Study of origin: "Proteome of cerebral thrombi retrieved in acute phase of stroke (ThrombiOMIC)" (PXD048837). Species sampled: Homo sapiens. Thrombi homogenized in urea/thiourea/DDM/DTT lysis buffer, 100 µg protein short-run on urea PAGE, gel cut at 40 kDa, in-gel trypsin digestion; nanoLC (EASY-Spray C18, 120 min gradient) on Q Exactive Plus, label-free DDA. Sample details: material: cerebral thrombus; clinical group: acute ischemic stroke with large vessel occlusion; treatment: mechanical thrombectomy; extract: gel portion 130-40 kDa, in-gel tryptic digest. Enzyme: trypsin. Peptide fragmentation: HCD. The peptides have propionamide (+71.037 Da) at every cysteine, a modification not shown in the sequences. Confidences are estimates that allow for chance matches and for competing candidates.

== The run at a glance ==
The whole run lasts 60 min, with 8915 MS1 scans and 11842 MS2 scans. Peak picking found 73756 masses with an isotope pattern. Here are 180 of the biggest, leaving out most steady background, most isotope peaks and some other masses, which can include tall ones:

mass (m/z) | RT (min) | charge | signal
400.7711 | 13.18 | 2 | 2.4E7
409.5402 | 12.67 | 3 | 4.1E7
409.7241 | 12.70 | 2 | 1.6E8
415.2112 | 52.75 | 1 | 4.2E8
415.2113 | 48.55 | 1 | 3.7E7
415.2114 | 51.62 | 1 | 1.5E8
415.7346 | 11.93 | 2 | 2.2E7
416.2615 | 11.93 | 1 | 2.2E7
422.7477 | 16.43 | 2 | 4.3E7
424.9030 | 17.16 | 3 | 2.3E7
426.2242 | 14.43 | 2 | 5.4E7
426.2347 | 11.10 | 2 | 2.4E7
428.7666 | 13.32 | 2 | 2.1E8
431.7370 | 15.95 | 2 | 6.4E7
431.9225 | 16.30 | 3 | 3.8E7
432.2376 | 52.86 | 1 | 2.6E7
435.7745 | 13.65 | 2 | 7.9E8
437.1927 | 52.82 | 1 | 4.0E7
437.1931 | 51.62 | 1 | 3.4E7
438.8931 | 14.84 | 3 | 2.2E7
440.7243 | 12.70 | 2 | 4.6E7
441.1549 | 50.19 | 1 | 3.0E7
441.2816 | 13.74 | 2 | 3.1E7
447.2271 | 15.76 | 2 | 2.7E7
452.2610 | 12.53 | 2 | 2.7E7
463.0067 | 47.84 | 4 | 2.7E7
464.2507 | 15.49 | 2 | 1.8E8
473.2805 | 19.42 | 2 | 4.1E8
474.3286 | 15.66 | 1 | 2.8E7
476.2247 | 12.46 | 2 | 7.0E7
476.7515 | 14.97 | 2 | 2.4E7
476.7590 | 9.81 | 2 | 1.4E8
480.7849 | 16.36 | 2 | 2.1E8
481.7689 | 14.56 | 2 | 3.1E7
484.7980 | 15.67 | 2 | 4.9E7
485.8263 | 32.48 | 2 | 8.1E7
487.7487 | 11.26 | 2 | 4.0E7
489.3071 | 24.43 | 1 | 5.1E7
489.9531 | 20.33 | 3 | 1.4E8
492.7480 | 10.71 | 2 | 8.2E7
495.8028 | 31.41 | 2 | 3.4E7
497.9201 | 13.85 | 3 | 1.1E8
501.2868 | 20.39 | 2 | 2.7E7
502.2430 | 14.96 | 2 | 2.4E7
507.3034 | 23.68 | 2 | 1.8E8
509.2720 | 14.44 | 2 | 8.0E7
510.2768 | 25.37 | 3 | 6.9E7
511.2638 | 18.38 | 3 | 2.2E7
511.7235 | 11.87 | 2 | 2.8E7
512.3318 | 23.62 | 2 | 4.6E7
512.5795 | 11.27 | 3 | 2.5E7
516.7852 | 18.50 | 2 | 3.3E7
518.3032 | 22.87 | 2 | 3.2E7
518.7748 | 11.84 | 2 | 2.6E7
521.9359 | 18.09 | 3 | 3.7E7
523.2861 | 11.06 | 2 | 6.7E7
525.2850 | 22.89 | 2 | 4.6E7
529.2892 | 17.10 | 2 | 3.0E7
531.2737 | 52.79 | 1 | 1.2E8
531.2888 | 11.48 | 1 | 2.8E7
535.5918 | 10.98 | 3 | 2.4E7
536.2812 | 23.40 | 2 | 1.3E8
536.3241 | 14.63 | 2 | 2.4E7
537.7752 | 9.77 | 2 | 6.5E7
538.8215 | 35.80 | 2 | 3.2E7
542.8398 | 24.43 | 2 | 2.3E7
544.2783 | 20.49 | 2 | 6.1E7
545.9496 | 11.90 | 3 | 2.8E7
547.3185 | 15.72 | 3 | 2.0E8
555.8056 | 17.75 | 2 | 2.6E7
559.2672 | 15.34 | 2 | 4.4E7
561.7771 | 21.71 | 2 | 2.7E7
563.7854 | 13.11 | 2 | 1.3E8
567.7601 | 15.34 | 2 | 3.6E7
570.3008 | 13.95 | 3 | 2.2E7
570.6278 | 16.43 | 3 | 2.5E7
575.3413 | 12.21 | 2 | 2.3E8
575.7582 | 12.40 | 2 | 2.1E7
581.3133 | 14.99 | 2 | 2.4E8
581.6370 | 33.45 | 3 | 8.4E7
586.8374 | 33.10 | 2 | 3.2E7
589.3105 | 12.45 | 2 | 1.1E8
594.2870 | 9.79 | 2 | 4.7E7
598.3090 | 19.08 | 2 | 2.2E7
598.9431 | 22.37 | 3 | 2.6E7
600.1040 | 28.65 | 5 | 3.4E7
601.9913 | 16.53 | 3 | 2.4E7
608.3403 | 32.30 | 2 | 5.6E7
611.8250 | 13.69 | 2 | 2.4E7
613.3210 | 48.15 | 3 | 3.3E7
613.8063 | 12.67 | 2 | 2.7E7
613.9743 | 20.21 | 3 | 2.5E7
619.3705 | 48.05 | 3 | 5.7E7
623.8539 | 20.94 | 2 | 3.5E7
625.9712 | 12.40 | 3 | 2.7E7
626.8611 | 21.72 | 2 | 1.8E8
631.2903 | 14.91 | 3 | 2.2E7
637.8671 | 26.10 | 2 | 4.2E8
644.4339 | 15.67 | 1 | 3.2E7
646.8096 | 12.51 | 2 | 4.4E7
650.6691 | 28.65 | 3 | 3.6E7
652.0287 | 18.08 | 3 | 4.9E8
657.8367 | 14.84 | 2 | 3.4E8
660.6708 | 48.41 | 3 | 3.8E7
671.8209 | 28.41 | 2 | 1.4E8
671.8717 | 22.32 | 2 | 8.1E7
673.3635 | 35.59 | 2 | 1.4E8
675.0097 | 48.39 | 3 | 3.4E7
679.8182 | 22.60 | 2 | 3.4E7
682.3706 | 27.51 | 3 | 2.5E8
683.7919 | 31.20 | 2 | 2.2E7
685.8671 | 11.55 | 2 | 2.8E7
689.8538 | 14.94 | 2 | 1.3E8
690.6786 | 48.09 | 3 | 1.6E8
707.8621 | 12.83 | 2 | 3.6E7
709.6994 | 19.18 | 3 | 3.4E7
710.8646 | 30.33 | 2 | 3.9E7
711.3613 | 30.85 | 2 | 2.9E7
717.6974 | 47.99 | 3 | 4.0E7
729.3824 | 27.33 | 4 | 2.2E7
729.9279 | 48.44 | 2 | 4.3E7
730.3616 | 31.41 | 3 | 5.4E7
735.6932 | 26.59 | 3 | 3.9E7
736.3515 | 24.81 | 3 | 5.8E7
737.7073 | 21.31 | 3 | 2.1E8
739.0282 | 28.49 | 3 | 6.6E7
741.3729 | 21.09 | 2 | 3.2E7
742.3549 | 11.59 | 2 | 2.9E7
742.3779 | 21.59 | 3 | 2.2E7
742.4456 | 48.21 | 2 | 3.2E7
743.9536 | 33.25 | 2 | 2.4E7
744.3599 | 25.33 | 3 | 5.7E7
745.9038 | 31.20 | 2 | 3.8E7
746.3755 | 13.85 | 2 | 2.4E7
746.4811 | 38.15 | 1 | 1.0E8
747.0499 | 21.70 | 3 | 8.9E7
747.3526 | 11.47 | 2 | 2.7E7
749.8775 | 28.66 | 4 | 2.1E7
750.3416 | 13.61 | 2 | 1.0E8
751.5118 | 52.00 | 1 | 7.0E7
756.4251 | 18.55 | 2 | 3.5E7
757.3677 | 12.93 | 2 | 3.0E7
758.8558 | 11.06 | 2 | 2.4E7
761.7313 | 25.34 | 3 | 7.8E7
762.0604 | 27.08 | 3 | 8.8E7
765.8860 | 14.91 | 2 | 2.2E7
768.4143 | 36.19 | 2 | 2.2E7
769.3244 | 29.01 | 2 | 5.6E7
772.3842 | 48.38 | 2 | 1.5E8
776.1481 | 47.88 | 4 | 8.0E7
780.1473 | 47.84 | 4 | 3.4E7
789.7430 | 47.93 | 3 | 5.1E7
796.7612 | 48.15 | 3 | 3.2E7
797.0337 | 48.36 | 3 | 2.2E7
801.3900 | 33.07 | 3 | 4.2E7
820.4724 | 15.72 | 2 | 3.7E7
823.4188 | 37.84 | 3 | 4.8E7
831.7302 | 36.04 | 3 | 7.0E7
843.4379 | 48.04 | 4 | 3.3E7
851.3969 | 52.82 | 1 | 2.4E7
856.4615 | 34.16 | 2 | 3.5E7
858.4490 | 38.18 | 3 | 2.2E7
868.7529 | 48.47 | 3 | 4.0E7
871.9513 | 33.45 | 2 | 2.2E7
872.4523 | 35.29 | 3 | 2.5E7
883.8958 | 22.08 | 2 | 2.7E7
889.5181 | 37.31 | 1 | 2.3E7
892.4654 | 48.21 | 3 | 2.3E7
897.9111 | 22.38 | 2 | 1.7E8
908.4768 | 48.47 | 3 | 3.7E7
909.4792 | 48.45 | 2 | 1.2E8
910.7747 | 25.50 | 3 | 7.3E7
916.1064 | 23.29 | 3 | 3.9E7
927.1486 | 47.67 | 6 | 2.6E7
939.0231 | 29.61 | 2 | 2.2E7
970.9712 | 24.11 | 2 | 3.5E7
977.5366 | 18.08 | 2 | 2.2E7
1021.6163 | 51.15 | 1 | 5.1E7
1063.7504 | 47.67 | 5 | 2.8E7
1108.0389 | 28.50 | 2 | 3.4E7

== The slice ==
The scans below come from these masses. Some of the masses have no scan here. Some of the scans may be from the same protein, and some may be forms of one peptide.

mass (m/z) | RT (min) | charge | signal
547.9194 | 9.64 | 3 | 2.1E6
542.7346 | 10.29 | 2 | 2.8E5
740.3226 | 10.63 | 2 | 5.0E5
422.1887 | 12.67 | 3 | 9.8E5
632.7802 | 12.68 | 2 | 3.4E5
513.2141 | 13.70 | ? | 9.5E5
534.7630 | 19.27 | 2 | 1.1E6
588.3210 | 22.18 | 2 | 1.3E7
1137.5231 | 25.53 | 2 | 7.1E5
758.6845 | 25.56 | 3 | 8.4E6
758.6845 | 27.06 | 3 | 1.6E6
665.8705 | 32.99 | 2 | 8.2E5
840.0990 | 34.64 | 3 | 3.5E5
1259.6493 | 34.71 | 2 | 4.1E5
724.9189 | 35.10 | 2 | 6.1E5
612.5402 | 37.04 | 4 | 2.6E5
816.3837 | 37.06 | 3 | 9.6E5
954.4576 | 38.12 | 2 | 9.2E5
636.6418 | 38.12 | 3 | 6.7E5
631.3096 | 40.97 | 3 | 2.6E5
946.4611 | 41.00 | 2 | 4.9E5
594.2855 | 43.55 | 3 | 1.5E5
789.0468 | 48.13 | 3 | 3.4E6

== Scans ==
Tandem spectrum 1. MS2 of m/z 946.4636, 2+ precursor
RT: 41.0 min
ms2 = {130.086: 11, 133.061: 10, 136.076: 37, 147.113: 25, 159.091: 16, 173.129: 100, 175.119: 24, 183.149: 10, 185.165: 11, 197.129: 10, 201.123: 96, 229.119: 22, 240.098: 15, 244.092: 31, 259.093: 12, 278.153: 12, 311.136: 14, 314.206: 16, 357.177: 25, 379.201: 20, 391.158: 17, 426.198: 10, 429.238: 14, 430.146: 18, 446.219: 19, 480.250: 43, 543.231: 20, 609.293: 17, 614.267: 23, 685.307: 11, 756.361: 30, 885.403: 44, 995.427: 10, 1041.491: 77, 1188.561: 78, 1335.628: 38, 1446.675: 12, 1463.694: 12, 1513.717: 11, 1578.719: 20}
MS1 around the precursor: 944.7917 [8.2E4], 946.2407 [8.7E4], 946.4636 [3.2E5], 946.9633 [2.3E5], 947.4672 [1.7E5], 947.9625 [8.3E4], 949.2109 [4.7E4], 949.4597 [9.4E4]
Shortlist:
#1 SLIDQFFGVEFETTMK	almost certain, 99%
Protein: Ubiquitin carboxyl-terminal hydrolase 14 (USP14, P54578)
Peaks accounted for: y1 147.113, y2 278.153, y3 379.201, y4 480.250, y5 609.293, y6 756.361, y7 885.403, y9 1041.491, y10 1188.561, y11 1335.628, y12 1463.694, y13 1578.719, b2 201.123, b3 314.206, b4 429.238, b13 1513.717, y1-17 130.086, y12-17 1446.675, a2 173.129, internal ID 229.119, internal DQ 244.092, internal IDQ 357.177, internal DQF 391.158

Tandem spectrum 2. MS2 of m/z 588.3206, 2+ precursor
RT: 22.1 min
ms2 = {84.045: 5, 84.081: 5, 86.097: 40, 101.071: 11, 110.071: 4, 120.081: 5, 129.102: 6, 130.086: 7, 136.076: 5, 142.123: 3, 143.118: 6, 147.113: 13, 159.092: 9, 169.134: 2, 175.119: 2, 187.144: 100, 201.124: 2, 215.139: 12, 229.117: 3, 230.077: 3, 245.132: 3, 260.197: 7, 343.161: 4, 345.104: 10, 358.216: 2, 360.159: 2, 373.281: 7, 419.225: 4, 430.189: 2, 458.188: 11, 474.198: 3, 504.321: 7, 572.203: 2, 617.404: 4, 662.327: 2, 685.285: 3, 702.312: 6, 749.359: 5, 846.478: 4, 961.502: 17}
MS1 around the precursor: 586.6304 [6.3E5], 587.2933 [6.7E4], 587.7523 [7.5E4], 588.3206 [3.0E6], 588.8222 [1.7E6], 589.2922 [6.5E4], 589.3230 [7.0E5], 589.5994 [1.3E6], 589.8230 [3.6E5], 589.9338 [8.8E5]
Shortlist:
#1 TLVLVSPGDM[Oxidation]K	about even, 55%
#2 DNDTLKDLLK isolated at M+1	less likely, 10%
Another sequence also explains some of the peaks.
Protein: Tau-tubulin kinase 1 (TTBK1, Q5TCY1), if the peptide is right
Fragments explained for the leading candidate: y1 147.113, y7 749.359, y9 961.502, b2 215.139, y1-18 129.102, y1-17 130.086, a2 187.144, K-17 immonium 84.081, L/I immonium 86.097

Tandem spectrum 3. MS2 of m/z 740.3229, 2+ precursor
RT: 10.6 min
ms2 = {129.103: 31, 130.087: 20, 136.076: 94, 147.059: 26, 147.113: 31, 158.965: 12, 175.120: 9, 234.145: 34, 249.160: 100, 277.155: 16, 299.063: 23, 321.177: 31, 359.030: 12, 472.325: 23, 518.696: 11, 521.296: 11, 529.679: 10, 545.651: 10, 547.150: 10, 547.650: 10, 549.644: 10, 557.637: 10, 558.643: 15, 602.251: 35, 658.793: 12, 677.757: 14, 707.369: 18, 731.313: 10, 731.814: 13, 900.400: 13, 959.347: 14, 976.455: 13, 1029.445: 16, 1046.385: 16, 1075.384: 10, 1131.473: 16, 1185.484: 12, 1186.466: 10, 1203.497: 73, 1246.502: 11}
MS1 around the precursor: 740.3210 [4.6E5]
Shortlist:
#1 YICENQDSISSK and a sodium ion in place of a proton (+21.982 Da), position not fixed by the fragments	highly likely, 90%
Protein: Albumin (ALB, P02768)
Peaks accounted for: y1 147.113, y2 234.145, y3 321.177, y5 521.296, y8 900.400, y9 1029.445, y10 1203.497, y10^2+ 602.251, y11^2+ 658.793, b2 277.155, b7 959.347, b8 1046.385, b10 1246.502, y1-18 129.103, y1-17 130.087, y10-18 1185.484, y10-17 1186.466, a2 249.160, prec-18^2+ 731.313, prec-17^2+ 731.814, Y immonium 136.076

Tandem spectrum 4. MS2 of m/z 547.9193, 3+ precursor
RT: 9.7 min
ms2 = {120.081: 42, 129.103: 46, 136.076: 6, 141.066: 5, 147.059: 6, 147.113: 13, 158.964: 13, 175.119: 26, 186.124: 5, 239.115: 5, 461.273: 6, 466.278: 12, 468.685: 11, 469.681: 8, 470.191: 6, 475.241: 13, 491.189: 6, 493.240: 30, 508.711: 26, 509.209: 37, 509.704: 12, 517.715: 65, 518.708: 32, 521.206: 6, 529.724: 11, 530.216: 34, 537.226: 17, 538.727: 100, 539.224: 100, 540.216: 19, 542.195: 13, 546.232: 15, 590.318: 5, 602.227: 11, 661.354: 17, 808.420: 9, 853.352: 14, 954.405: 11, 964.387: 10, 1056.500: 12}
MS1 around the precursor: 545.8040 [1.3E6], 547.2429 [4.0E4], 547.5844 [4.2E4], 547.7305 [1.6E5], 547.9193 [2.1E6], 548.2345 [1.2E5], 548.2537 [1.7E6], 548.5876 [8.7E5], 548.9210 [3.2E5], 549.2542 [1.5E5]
Shortlist:
#1 ADDKETCFAEEGKK	highly likely, 90%
Protein: Albumin (ALB, P02768)
Peaks accounted for: y1 147.113, y4 461.273, y5 590.318, y6 661.354, y7 808.420, y1-18 129.103, b9-18^2+ 517.715, F immonium 120.081

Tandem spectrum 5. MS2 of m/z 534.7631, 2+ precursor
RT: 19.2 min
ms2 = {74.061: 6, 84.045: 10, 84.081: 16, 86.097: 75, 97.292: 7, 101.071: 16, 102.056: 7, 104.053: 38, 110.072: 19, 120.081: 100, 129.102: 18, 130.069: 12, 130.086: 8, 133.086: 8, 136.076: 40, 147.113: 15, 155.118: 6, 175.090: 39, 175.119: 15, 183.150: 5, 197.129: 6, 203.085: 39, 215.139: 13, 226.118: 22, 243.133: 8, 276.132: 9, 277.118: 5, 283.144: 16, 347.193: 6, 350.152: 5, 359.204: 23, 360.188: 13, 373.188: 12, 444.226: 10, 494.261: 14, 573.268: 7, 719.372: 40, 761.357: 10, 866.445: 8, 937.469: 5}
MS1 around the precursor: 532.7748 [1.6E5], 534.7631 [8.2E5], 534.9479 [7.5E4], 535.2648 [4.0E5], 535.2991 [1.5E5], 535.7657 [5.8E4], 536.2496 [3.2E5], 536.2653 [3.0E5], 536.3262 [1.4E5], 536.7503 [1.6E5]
Shortlist:
#1 MAFPQFAEK	almost certain, 99%
Protein: Ubiquitin carboxyl-terminal hydrolase 14 (USP14, P54578)
Peaks accounted for: y1 147.113, y3 347.193, y4 494.261, y6 719.372, y6^2+ 360.188, y7 866.445, y8 937.469, b2 203.085, b3 350.152, y1-18 129.102, y1-17 130.086, a2 175.090, internal PQ 226.118, internal QF 276.132, internal FPQ 373.188, internal AFPQ 444.226, internal PQFAE 573.268, E-18 immonium 84.045, K-17 immonium 84.081, Q immonium 101.071, E immonium 102.056, M immonium 104.053, F immonium 120.081

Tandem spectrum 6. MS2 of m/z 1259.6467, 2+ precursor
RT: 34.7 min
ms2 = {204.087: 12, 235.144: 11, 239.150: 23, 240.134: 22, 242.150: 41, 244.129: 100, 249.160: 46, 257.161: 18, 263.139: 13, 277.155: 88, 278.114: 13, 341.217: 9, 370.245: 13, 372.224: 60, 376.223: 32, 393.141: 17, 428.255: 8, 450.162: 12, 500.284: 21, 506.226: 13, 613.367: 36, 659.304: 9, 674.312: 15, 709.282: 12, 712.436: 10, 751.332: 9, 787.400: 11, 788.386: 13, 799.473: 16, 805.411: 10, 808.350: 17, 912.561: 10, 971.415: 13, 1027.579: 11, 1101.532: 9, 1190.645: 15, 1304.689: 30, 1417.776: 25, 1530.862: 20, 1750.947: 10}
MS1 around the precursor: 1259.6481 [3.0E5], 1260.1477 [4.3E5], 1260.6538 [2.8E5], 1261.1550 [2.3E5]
Shortlist:
#1 LYVYNDGYLLNYDLSVLQKPQ	almost certain, 99%
Protein: Olfactomedin-4 (OLFM4, Q6UX06)
Peaks accounted for: y2 244.129, y3 372.224, y4 500.284, y5 613.367, y6 712.436, y7 799.473, y8 912.561, y9 1027.579, y10 1190.645, y11 1304.689, y12 1417.776, y13 1530.862, y15 1750.947, b2 277.155, b3 376.223, b9 1101.532, b6-17 751.332, b7-17 808.350, b8-17 971.415, a2 249.160, internal YV-28 235.144, internal LQ 242.150, internal QK 257.161, internal YV 263.139, internal YN 278.114, internal LLN 341.217, internal LQK 370.245, internal YND 393.141, internal SVLQ 428.255, internal YNDG 450.162, internal LNYD 506.226

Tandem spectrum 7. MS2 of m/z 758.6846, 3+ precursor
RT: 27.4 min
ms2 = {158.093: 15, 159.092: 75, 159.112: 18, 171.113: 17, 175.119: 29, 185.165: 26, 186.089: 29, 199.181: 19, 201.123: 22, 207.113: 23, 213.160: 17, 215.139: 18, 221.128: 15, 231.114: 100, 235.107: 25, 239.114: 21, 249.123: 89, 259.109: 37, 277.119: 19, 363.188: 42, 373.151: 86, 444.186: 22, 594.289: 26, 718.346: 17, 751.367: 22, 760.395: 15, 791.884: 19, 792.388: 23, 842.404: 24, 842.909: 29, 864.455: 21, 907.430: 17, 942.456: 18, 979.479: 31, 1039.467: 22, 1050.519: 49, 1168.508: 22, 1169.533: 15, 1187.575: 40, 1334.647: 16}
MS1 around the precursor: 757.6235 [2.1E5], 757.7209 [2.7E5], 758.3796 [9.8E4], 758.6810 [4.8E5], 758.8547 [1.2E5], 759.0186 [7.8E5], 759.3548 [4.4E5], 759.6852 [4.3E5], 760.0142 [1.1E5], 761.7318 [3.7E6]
Shortlist:
#1 EFNAETFTFHADICTLSEK	almost certain, 99%
Protein: Albumin (ALB, P02768)
Peaks accounted for: y3 363.188, y6 751.367, y7 864.455, y8 979.479, y9 1050.519, y10 1187.575, y10^2+ 594.289, y11 1334.647, y12^2+ 718.346, y13^2+ 791.884, y14^2+ 842.404, y16^2+ 942.456, b2 277.119, b2-18 259.109, b3-18 373.151, b4-18 444.186, a2 249.123, internal NA-28 158.093, internal NA 186.089, internal LS 201.123, internal TL 215.139, y13^2+ iso1 792.388, y14^2+ iso1 842.909

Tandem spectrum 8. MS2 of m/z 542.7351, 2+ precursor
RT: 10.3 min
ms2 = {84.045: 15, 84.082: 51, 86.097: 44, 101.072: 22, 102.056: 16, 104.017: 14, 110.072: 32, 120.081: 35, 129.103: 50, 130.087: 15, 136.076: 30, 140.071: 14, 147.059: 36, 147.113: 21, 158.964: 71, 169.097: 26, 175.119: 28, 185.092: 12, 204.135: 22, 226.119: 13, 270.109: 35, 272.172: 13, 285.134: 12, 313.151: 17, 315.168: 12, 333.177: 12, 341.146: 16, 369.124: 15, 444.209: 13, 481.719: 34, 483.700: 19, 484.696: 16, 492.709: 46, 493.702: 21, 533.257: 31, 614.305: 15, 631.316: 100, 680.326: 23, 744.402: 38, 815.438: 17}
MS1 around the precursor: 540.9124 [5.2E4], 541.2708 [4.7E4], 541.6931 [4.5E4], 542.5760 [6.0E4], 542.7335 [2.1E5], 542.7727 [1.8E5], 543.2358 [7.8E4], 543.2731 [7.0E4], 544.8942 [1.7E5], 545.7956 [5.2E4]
Shortlist:
#1 ETCFAEEGK	almost certain, 99%
Protein: Albumin (ALB, P02768)
Peaks accounted for: y1 147.113, y2 204.135, y3 333.177, y5 533.257, y6 680.326, y1-18 129.103, y1-17 130.087, y3-18 315.168, y4-18 444.209, a1 102.056, E-18 immonium 84.045, K-17 immonium 84.082, F immonium 120.081
Probably co-isolated: DGPALSGPQSR (2+), giving y1 175.119, b3 270.109, b4 341.146, y6 631.316, y7 744.402, y8 815.438

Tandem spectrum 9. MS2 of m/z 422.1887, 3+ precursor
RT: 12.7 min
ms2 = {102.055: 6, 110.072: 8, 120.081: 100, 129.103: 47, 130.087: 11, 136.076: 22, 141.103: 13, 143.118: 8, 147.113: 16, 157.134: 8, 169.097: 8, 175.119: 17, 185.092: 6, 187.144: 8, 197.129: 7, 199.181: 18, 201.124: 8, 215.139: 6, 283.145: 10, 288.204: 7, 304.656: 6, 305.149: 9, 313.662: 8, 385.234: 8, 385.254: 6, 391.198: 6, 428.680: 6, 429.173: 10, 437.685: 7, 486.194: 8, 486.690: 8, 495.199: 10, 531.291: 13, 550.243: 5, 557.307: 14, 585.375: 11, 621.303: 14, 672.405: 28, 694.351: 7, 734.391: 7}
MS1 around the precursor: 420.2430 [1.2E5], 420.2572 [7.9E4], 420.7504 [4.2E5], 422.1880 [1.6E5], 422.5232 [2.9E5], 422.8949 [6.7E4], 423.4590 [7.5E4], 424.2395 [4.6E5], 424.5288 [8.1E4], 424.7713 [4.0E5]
Shortlist:
#1 FKDLGEENFK with a calcium ion in place of two protons (+37.947 Da); the site is not settled	highly likely, 90%
Protein: Albumin (ALB, P02768)
Peaks accounted for: y1 147.113, y7^2+ 437.685, y8^2+ 495.199, b3 391.198, b7^2+ 429.173, b8^2+ 486.194, y1-18 129.103, y1-17 130.087, y7-18^2+ 428.680, y8-17^2+ 486.690, y9-18^2+ 550.243, E immonium 102.055, F immonium 120.081

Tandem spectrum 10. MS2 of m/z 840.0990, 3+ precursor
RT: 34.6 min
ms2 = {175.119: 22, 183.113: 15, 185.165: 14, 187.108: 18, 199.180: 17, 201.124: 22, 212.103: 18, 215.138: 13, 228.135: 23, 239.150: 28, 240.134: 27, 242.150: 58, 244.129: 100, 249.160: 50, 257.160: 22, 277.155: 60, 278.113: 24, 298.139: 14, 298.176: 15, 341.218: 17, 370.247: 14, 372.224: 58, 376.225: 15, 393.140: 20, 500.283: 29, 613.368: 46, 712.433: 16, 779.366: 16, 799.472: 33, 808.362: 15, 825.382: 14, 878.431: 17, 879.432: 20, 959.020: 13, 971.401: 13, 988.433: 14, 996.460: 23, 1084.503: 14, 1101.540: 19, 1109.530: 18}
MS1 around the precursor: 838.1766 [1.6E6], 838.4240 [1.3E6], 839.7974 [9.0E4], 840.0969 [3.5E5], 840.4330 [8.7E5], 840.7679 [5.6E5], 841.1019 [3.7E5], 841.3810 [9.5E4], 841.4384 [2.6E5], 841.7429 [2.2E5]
The same neutral mass as scan 6, at another charge and at about the same time. The peaks in common include that scan's b3, b9, y2, y3, y4, y5, y6 and y7.
Shortlist:
#1 LYVYNDGYLLNYDLSVLQKPQ	almost certain, 99%
Protein: Olfactomedin-4 (OLFM4, Q6UX06)
Peaks accounted for: y2 244.129, y3 372.224, y4 500.283, y5 613.368, y6 712.433, y7 799.472, b2 277.155, b3 376.225, b7 825.382, b8 988.433, b9 1101.540, b7-17 808.362, b8-17 971.401, b9-17 1084.503, a2 249.160, internal LS-18 183.113, internal SV 187.108, internal LS 201.124, internal LN 228.135, internal LQ 242.150, internal QK 257.160, internal YN 278.113, internal LLN 341.218, internal LQK 370.247, internal YND 393.140

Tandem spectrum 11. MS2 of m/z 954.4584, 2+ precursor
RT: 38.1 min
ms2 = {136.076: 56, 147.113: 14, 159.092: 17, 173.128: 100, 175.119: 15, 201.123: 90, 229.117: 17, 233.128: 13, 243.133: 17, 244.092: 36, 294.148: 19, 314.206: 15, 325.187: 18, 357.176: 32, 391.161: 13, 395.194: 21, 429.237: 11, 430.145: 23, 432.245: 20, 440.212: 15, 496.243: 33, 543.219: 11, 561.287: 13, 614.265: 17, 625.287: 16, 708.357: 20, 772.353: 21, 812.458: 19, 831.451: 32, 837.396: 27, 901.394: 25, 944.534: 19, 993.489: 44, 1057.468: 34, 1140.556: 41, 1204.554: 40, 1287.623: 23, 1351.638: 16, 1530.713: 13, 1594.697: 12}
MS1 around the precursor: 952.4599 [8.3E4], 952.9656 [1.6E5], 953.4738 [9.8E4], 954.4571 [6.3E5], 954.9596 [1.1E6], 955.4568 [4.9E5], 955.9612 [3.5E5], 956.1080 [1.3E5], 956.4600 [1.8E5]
Relative to scan 1, the neutral mass is about 15.99 Da heavier. The peaks in common include that scan's b2, b3, b4 and y1. Moved by the same mass: that scan's y2 to 294.148, y3 to 395.194, y4 to 496.243, y5 to 625.287, y6 to 772.353.
Shortlist:
#1 SLIDQFFGVEFETTM[Oxidation]K	almost certain, 99%
Protein: Ubiquitin carboxyl-terminal hydrolase 14 (USP14, P54578)
Peaks accounted for: y1 147.113, y2 294.148, y3 395.194, y4 496.243, y5 625.287, y6 772.353, y7 901.394, y10 1204.554, y11 1351.638, y13 1594.697, b2 201.123, b3 314.206, b4 429.237, y4-64 432.245, y5-64 561.287, y6-64 708.357, y7-64 837.396, y9-64 993.489, y10-64 1140.556, y11-64 1287.623, y13-64 1530.713, a2 173.128, internal ID 229.117, internal DQ 244.092, internal IDQ 357.176, internal DQF 391.161

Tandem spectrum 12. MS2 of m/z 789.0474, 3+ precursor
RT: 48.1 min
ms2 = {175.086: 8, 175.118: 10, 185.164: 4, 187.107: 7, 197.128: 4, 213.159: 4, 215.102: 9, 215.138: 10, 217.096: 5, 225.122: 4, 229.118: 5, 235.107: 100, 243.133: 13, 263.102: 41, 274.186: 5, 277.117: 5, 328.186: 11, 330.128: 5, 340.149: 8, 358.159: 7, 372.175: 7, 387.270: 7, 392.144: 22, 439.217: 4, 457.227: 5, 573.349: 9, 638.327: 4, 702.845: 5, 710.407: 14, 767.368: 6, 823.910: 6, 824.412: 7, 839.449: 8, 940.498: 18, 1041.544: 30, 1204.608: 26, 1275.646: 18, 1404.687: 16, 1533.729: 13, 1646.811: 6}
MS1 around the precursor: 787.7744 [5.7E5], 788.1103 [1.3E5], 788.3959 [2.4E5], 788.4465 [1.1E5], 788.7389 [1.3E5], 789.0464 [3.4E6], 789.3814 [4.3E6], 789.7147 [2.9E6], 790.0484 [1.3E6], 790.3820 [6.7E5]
Shortlist:
#1 DFELDVLEEAYTTEHWLVR	almost certain, 99%
Protein: Dolichyl-diphosphooligosaccharide--protein glycosyltransferase subunit STT3A (STT3A, P46977)
Peaks accounted for: y1 175.118, y2 274.186, y3 387.270, y4 573.349, y5 710.407, y6 839.449, y7 940.498, y8 1041.544, y9 1204.608, y10 1275.646, y10^2+ 638.327, y11 1404.687, y11^2+ 702.845, y12 1533.729, y12^2+ 767.368, y13 1646.811, y13^2+ 823.910, b2 263.102, b3 392.144, a2 235.107, internal VL-28 185.164, internal DV-28 187.107, internal VL 213.159, internal DV 215.102, internal EL-28 215.138, internal EL-18 225.122, internal LD 229.118, internal EL 243.133, internal FE 277.117, internal LDV 328.186, internal EEA 330.128, internal ELD-18 340.149, internal ELD 358.159, internal LEE 372.175, internal ELDV 457.227, y13^2+ iso1 824.412

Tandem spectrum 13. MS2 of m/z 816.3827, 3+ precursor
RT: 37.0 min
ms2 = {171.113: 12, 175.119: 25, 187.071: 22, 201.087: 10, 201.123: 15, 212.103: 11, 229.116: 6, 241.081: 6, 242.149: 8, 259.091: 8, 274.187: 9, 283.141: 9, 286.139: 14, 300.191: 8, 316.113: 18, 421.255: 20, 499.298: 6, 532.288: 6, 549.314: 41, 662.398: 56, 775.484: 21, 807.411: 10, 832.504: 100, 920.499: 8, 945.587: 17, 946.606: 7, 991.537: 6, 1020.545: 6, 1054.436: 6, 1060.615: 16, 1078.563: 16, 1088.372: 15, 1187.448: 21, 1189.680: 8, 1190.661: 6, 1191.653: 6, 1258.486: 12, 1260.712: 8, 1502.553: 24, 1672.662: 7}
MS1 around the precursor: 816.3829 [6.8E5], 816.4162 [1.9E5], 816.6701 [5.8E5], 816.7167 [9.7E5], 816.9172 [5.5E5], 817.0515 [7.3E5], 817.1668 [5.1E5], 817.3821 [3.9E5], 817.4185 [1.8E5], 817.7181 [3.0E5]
Shortlist:
#1 GEEEEFDHDVAEDLGLLQFVR	almost certain, 99%
Protein: Polyunsaturated fatty acid lipoxygenase ALOX12 (ALOX12, P18054)
Peaks accounted for: y1 175.119, y2 274.187, y3 421.255, y4 549.314, y5 662.398, y6 775.484, y7 832.504, y8 945.587, y9 1060.615, b2 187.071, b3 316.113, b9 1088.372, b10 1187.448, b11 1258.486, b13 1502.553, b15 1672.662, y4-17 532.288, internal VA 171.113, internal AE 201.087, internal DL-28 201.123, internal DL 229.116, internal EE-18 241.081, internal LQ 242.149, internal EE 259.091, internal DVA 286.139

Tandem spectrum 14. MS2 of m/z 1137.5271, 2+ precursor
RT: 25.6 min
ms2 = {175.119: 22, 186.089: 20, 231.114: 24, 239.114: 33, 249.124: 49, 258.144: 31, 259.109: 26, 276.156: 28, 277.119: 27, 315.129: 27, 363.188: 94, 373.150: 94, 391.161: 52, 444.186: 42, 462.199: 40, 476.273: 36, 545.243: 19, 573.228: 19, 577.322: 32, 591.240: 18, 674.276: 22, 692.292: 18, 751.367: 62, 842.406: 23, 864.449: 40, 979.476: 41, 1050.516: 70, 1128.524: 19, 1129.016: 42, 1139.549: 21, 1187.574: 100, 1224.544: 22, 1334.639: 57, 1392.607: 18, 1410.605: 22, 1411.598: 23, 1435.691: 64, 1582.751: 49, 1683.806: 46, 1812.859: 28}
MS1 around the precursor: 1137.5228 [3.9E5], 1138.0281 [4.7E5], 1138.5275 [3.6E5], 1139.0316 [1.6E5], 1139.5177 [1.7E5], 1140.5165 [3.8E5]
The same neutral mass as scan 7, at another charge, but 2 min earlier. The peaks in common include that scan's y3, y6, y7, y8, y9, y10, y11 and y14^2+.
Shortlist:
#1 EFNAETFTFHADICTLSEK	almost certain, 99%
Protein: Albumin (ALB, P02768)
Peaks accounted for: y2 276.156, y3 363.188, y4 476.273, y5 577.322, y6 751.367, y7 864.449, y8 979.476, y9 1050.516, y10 1187.574, y11 1334.639, y12 1435.691, y13 1582.751, y14 1683.806, y14^2+ 842.406, y15 1812.859, b2 277.119, b3 391.161, b4 462.199, b5 591.240, b6 692.292, b10 1224.544, b12 1410.605, y2-18 258.144, b2-18 259.109, b3-18 373.150, b4-18 444.186, b5-18 573.228, b6-18 674.276, a2 249.124, prec-18^2+ 1128.524, prec-17^2+ 1129.016, internal NA 186.089, internal NAE 315.129, b12 iso1 1411.598

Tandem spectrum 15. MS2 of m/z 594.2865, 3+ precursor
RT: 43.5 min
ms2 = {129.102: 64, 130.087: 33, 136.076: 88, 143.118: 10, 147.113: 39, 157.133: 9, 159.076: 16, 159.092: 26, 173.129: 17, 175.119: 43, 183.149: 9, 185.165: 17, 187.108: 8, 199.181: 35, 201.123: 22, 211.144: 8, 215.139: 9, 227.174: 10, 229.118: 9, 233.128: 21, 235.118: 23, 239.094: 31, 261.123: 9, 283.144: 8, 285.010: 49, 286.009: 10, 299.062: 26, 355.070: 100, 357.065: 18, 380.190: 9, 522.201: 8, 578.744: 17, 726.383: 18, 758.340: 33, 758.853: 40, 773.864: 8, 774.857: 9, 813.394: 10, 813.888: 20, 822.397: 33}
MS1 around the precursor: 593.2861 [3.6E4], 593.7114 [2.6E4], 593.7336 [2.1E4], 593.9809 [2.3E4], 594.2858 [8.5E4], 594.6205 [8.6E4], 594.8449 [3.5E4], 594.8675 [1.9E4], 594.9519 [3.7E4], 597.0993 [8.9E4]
Shortlist:
#1 HPYFYAPELLFFAK + a calcium ion in place of two protons (+37.947 Da) (site open)	less likely, 30%
Protein: Albumin (ALB, P02768), if the peptide is right
Peaks accounted for: y1 147.113, y12^2+ 773.864, y13^2+ 822.397, b2 235.118, b8^2+ 522.201, b9^2+ 578.744, y1-18 129.102, y1-17 130.087, y2-17 201.123, y13-18^2+ 813.394, y13-17^2+ 813.888, Y immonium 136.076

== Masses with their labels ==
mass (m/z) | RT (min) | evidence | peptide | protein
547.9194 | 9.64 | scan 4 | ADDKETCFAEEGKK | ALB
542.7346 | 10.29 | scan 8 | ETCFAEEGK | ALB
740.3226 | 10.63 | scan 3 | YICENQDSISSK plus a sodium ion in place of a proton (+21.982 Da), site not determined | ALB
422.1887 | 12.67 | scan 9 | FKDLGEENFK plus a calcium ion in place of two protons (+37.947 Da), site not determined | ALB
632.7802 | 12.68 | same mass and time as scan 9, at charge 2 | FKDLGEENFK and a calcium ion in place of two protons (+37.947 Da), position not fixed by the fragments | ALB
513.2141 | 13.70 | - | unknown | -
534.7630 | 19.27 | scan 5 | MAFPQFAEK | USP14
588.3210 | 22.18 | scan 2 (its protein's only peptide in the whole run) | TLVLVSPGDM[Oxidation]K (uncertain) | TTBK1, if the peptide is right (rests on one peptide)
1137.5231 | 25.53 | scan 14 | EFNAETFTFHADICTLSEK | ALB
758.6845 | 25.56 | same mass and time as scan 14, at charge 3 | EFNAETFTFHADICTLSEK | ALB
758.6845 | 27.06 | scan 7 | EFNAETFTFHADICTLSEK | ALB
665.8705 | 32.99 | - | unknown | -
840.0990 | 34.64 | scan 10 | LYVYNDGYLLNYDLSVLQKPQ | OLFM4
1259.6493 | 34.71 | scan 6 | LYVYNDGYLLNYDLSVLQKPQ | OLFM4
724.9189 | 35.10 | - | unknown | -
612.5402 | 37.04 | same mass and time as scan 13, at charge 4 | GEEEEFDHDVAEDLGLLQFVR | ALOX12
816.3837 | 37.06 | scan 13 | GEEEEFDHDVAEDLGLLQFVR | ALOX12
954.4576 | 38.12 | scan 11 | SLIDQFFGVEFETTM[Oxidation]K | USP14
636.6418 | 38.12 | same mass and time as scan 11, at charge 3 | SLIDQFFGVEFETTM[Oxidation]K | USP14
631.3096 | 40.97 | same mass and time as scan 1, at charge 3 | SLIDQFFGVEFETTMK | USP14
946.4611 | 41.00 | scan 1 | SLIDQFFGVEFETTMK | USP14
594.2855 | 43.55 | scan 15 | HPYFYAPELLFFAK with a calcium ion in place of two protons (+37.947 Da) (unlocalised) (only a guess) | ALB, if the peptide is right
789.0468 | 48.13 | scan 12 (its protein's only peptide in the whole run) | DFELDVLEEAYTTEHWLVR | STT3A (rests on one peptide)

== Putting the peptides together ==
- Scans 1, 5 and 11: 2 peptides of Ubiquitin carboxyl-terminal hydrolase 14 (USP14, P54578). These scans cover residues 181-189 and 241-256 of its 494 residues.
- Scans 3, 4, 7, 8, 9 and 14: 5 peptides of Albumin (ALB, P02768). These scans cover residues 35-44, 287-298, 525-543 and 585-598 of its 609 residues. Scan 15 may belong here too.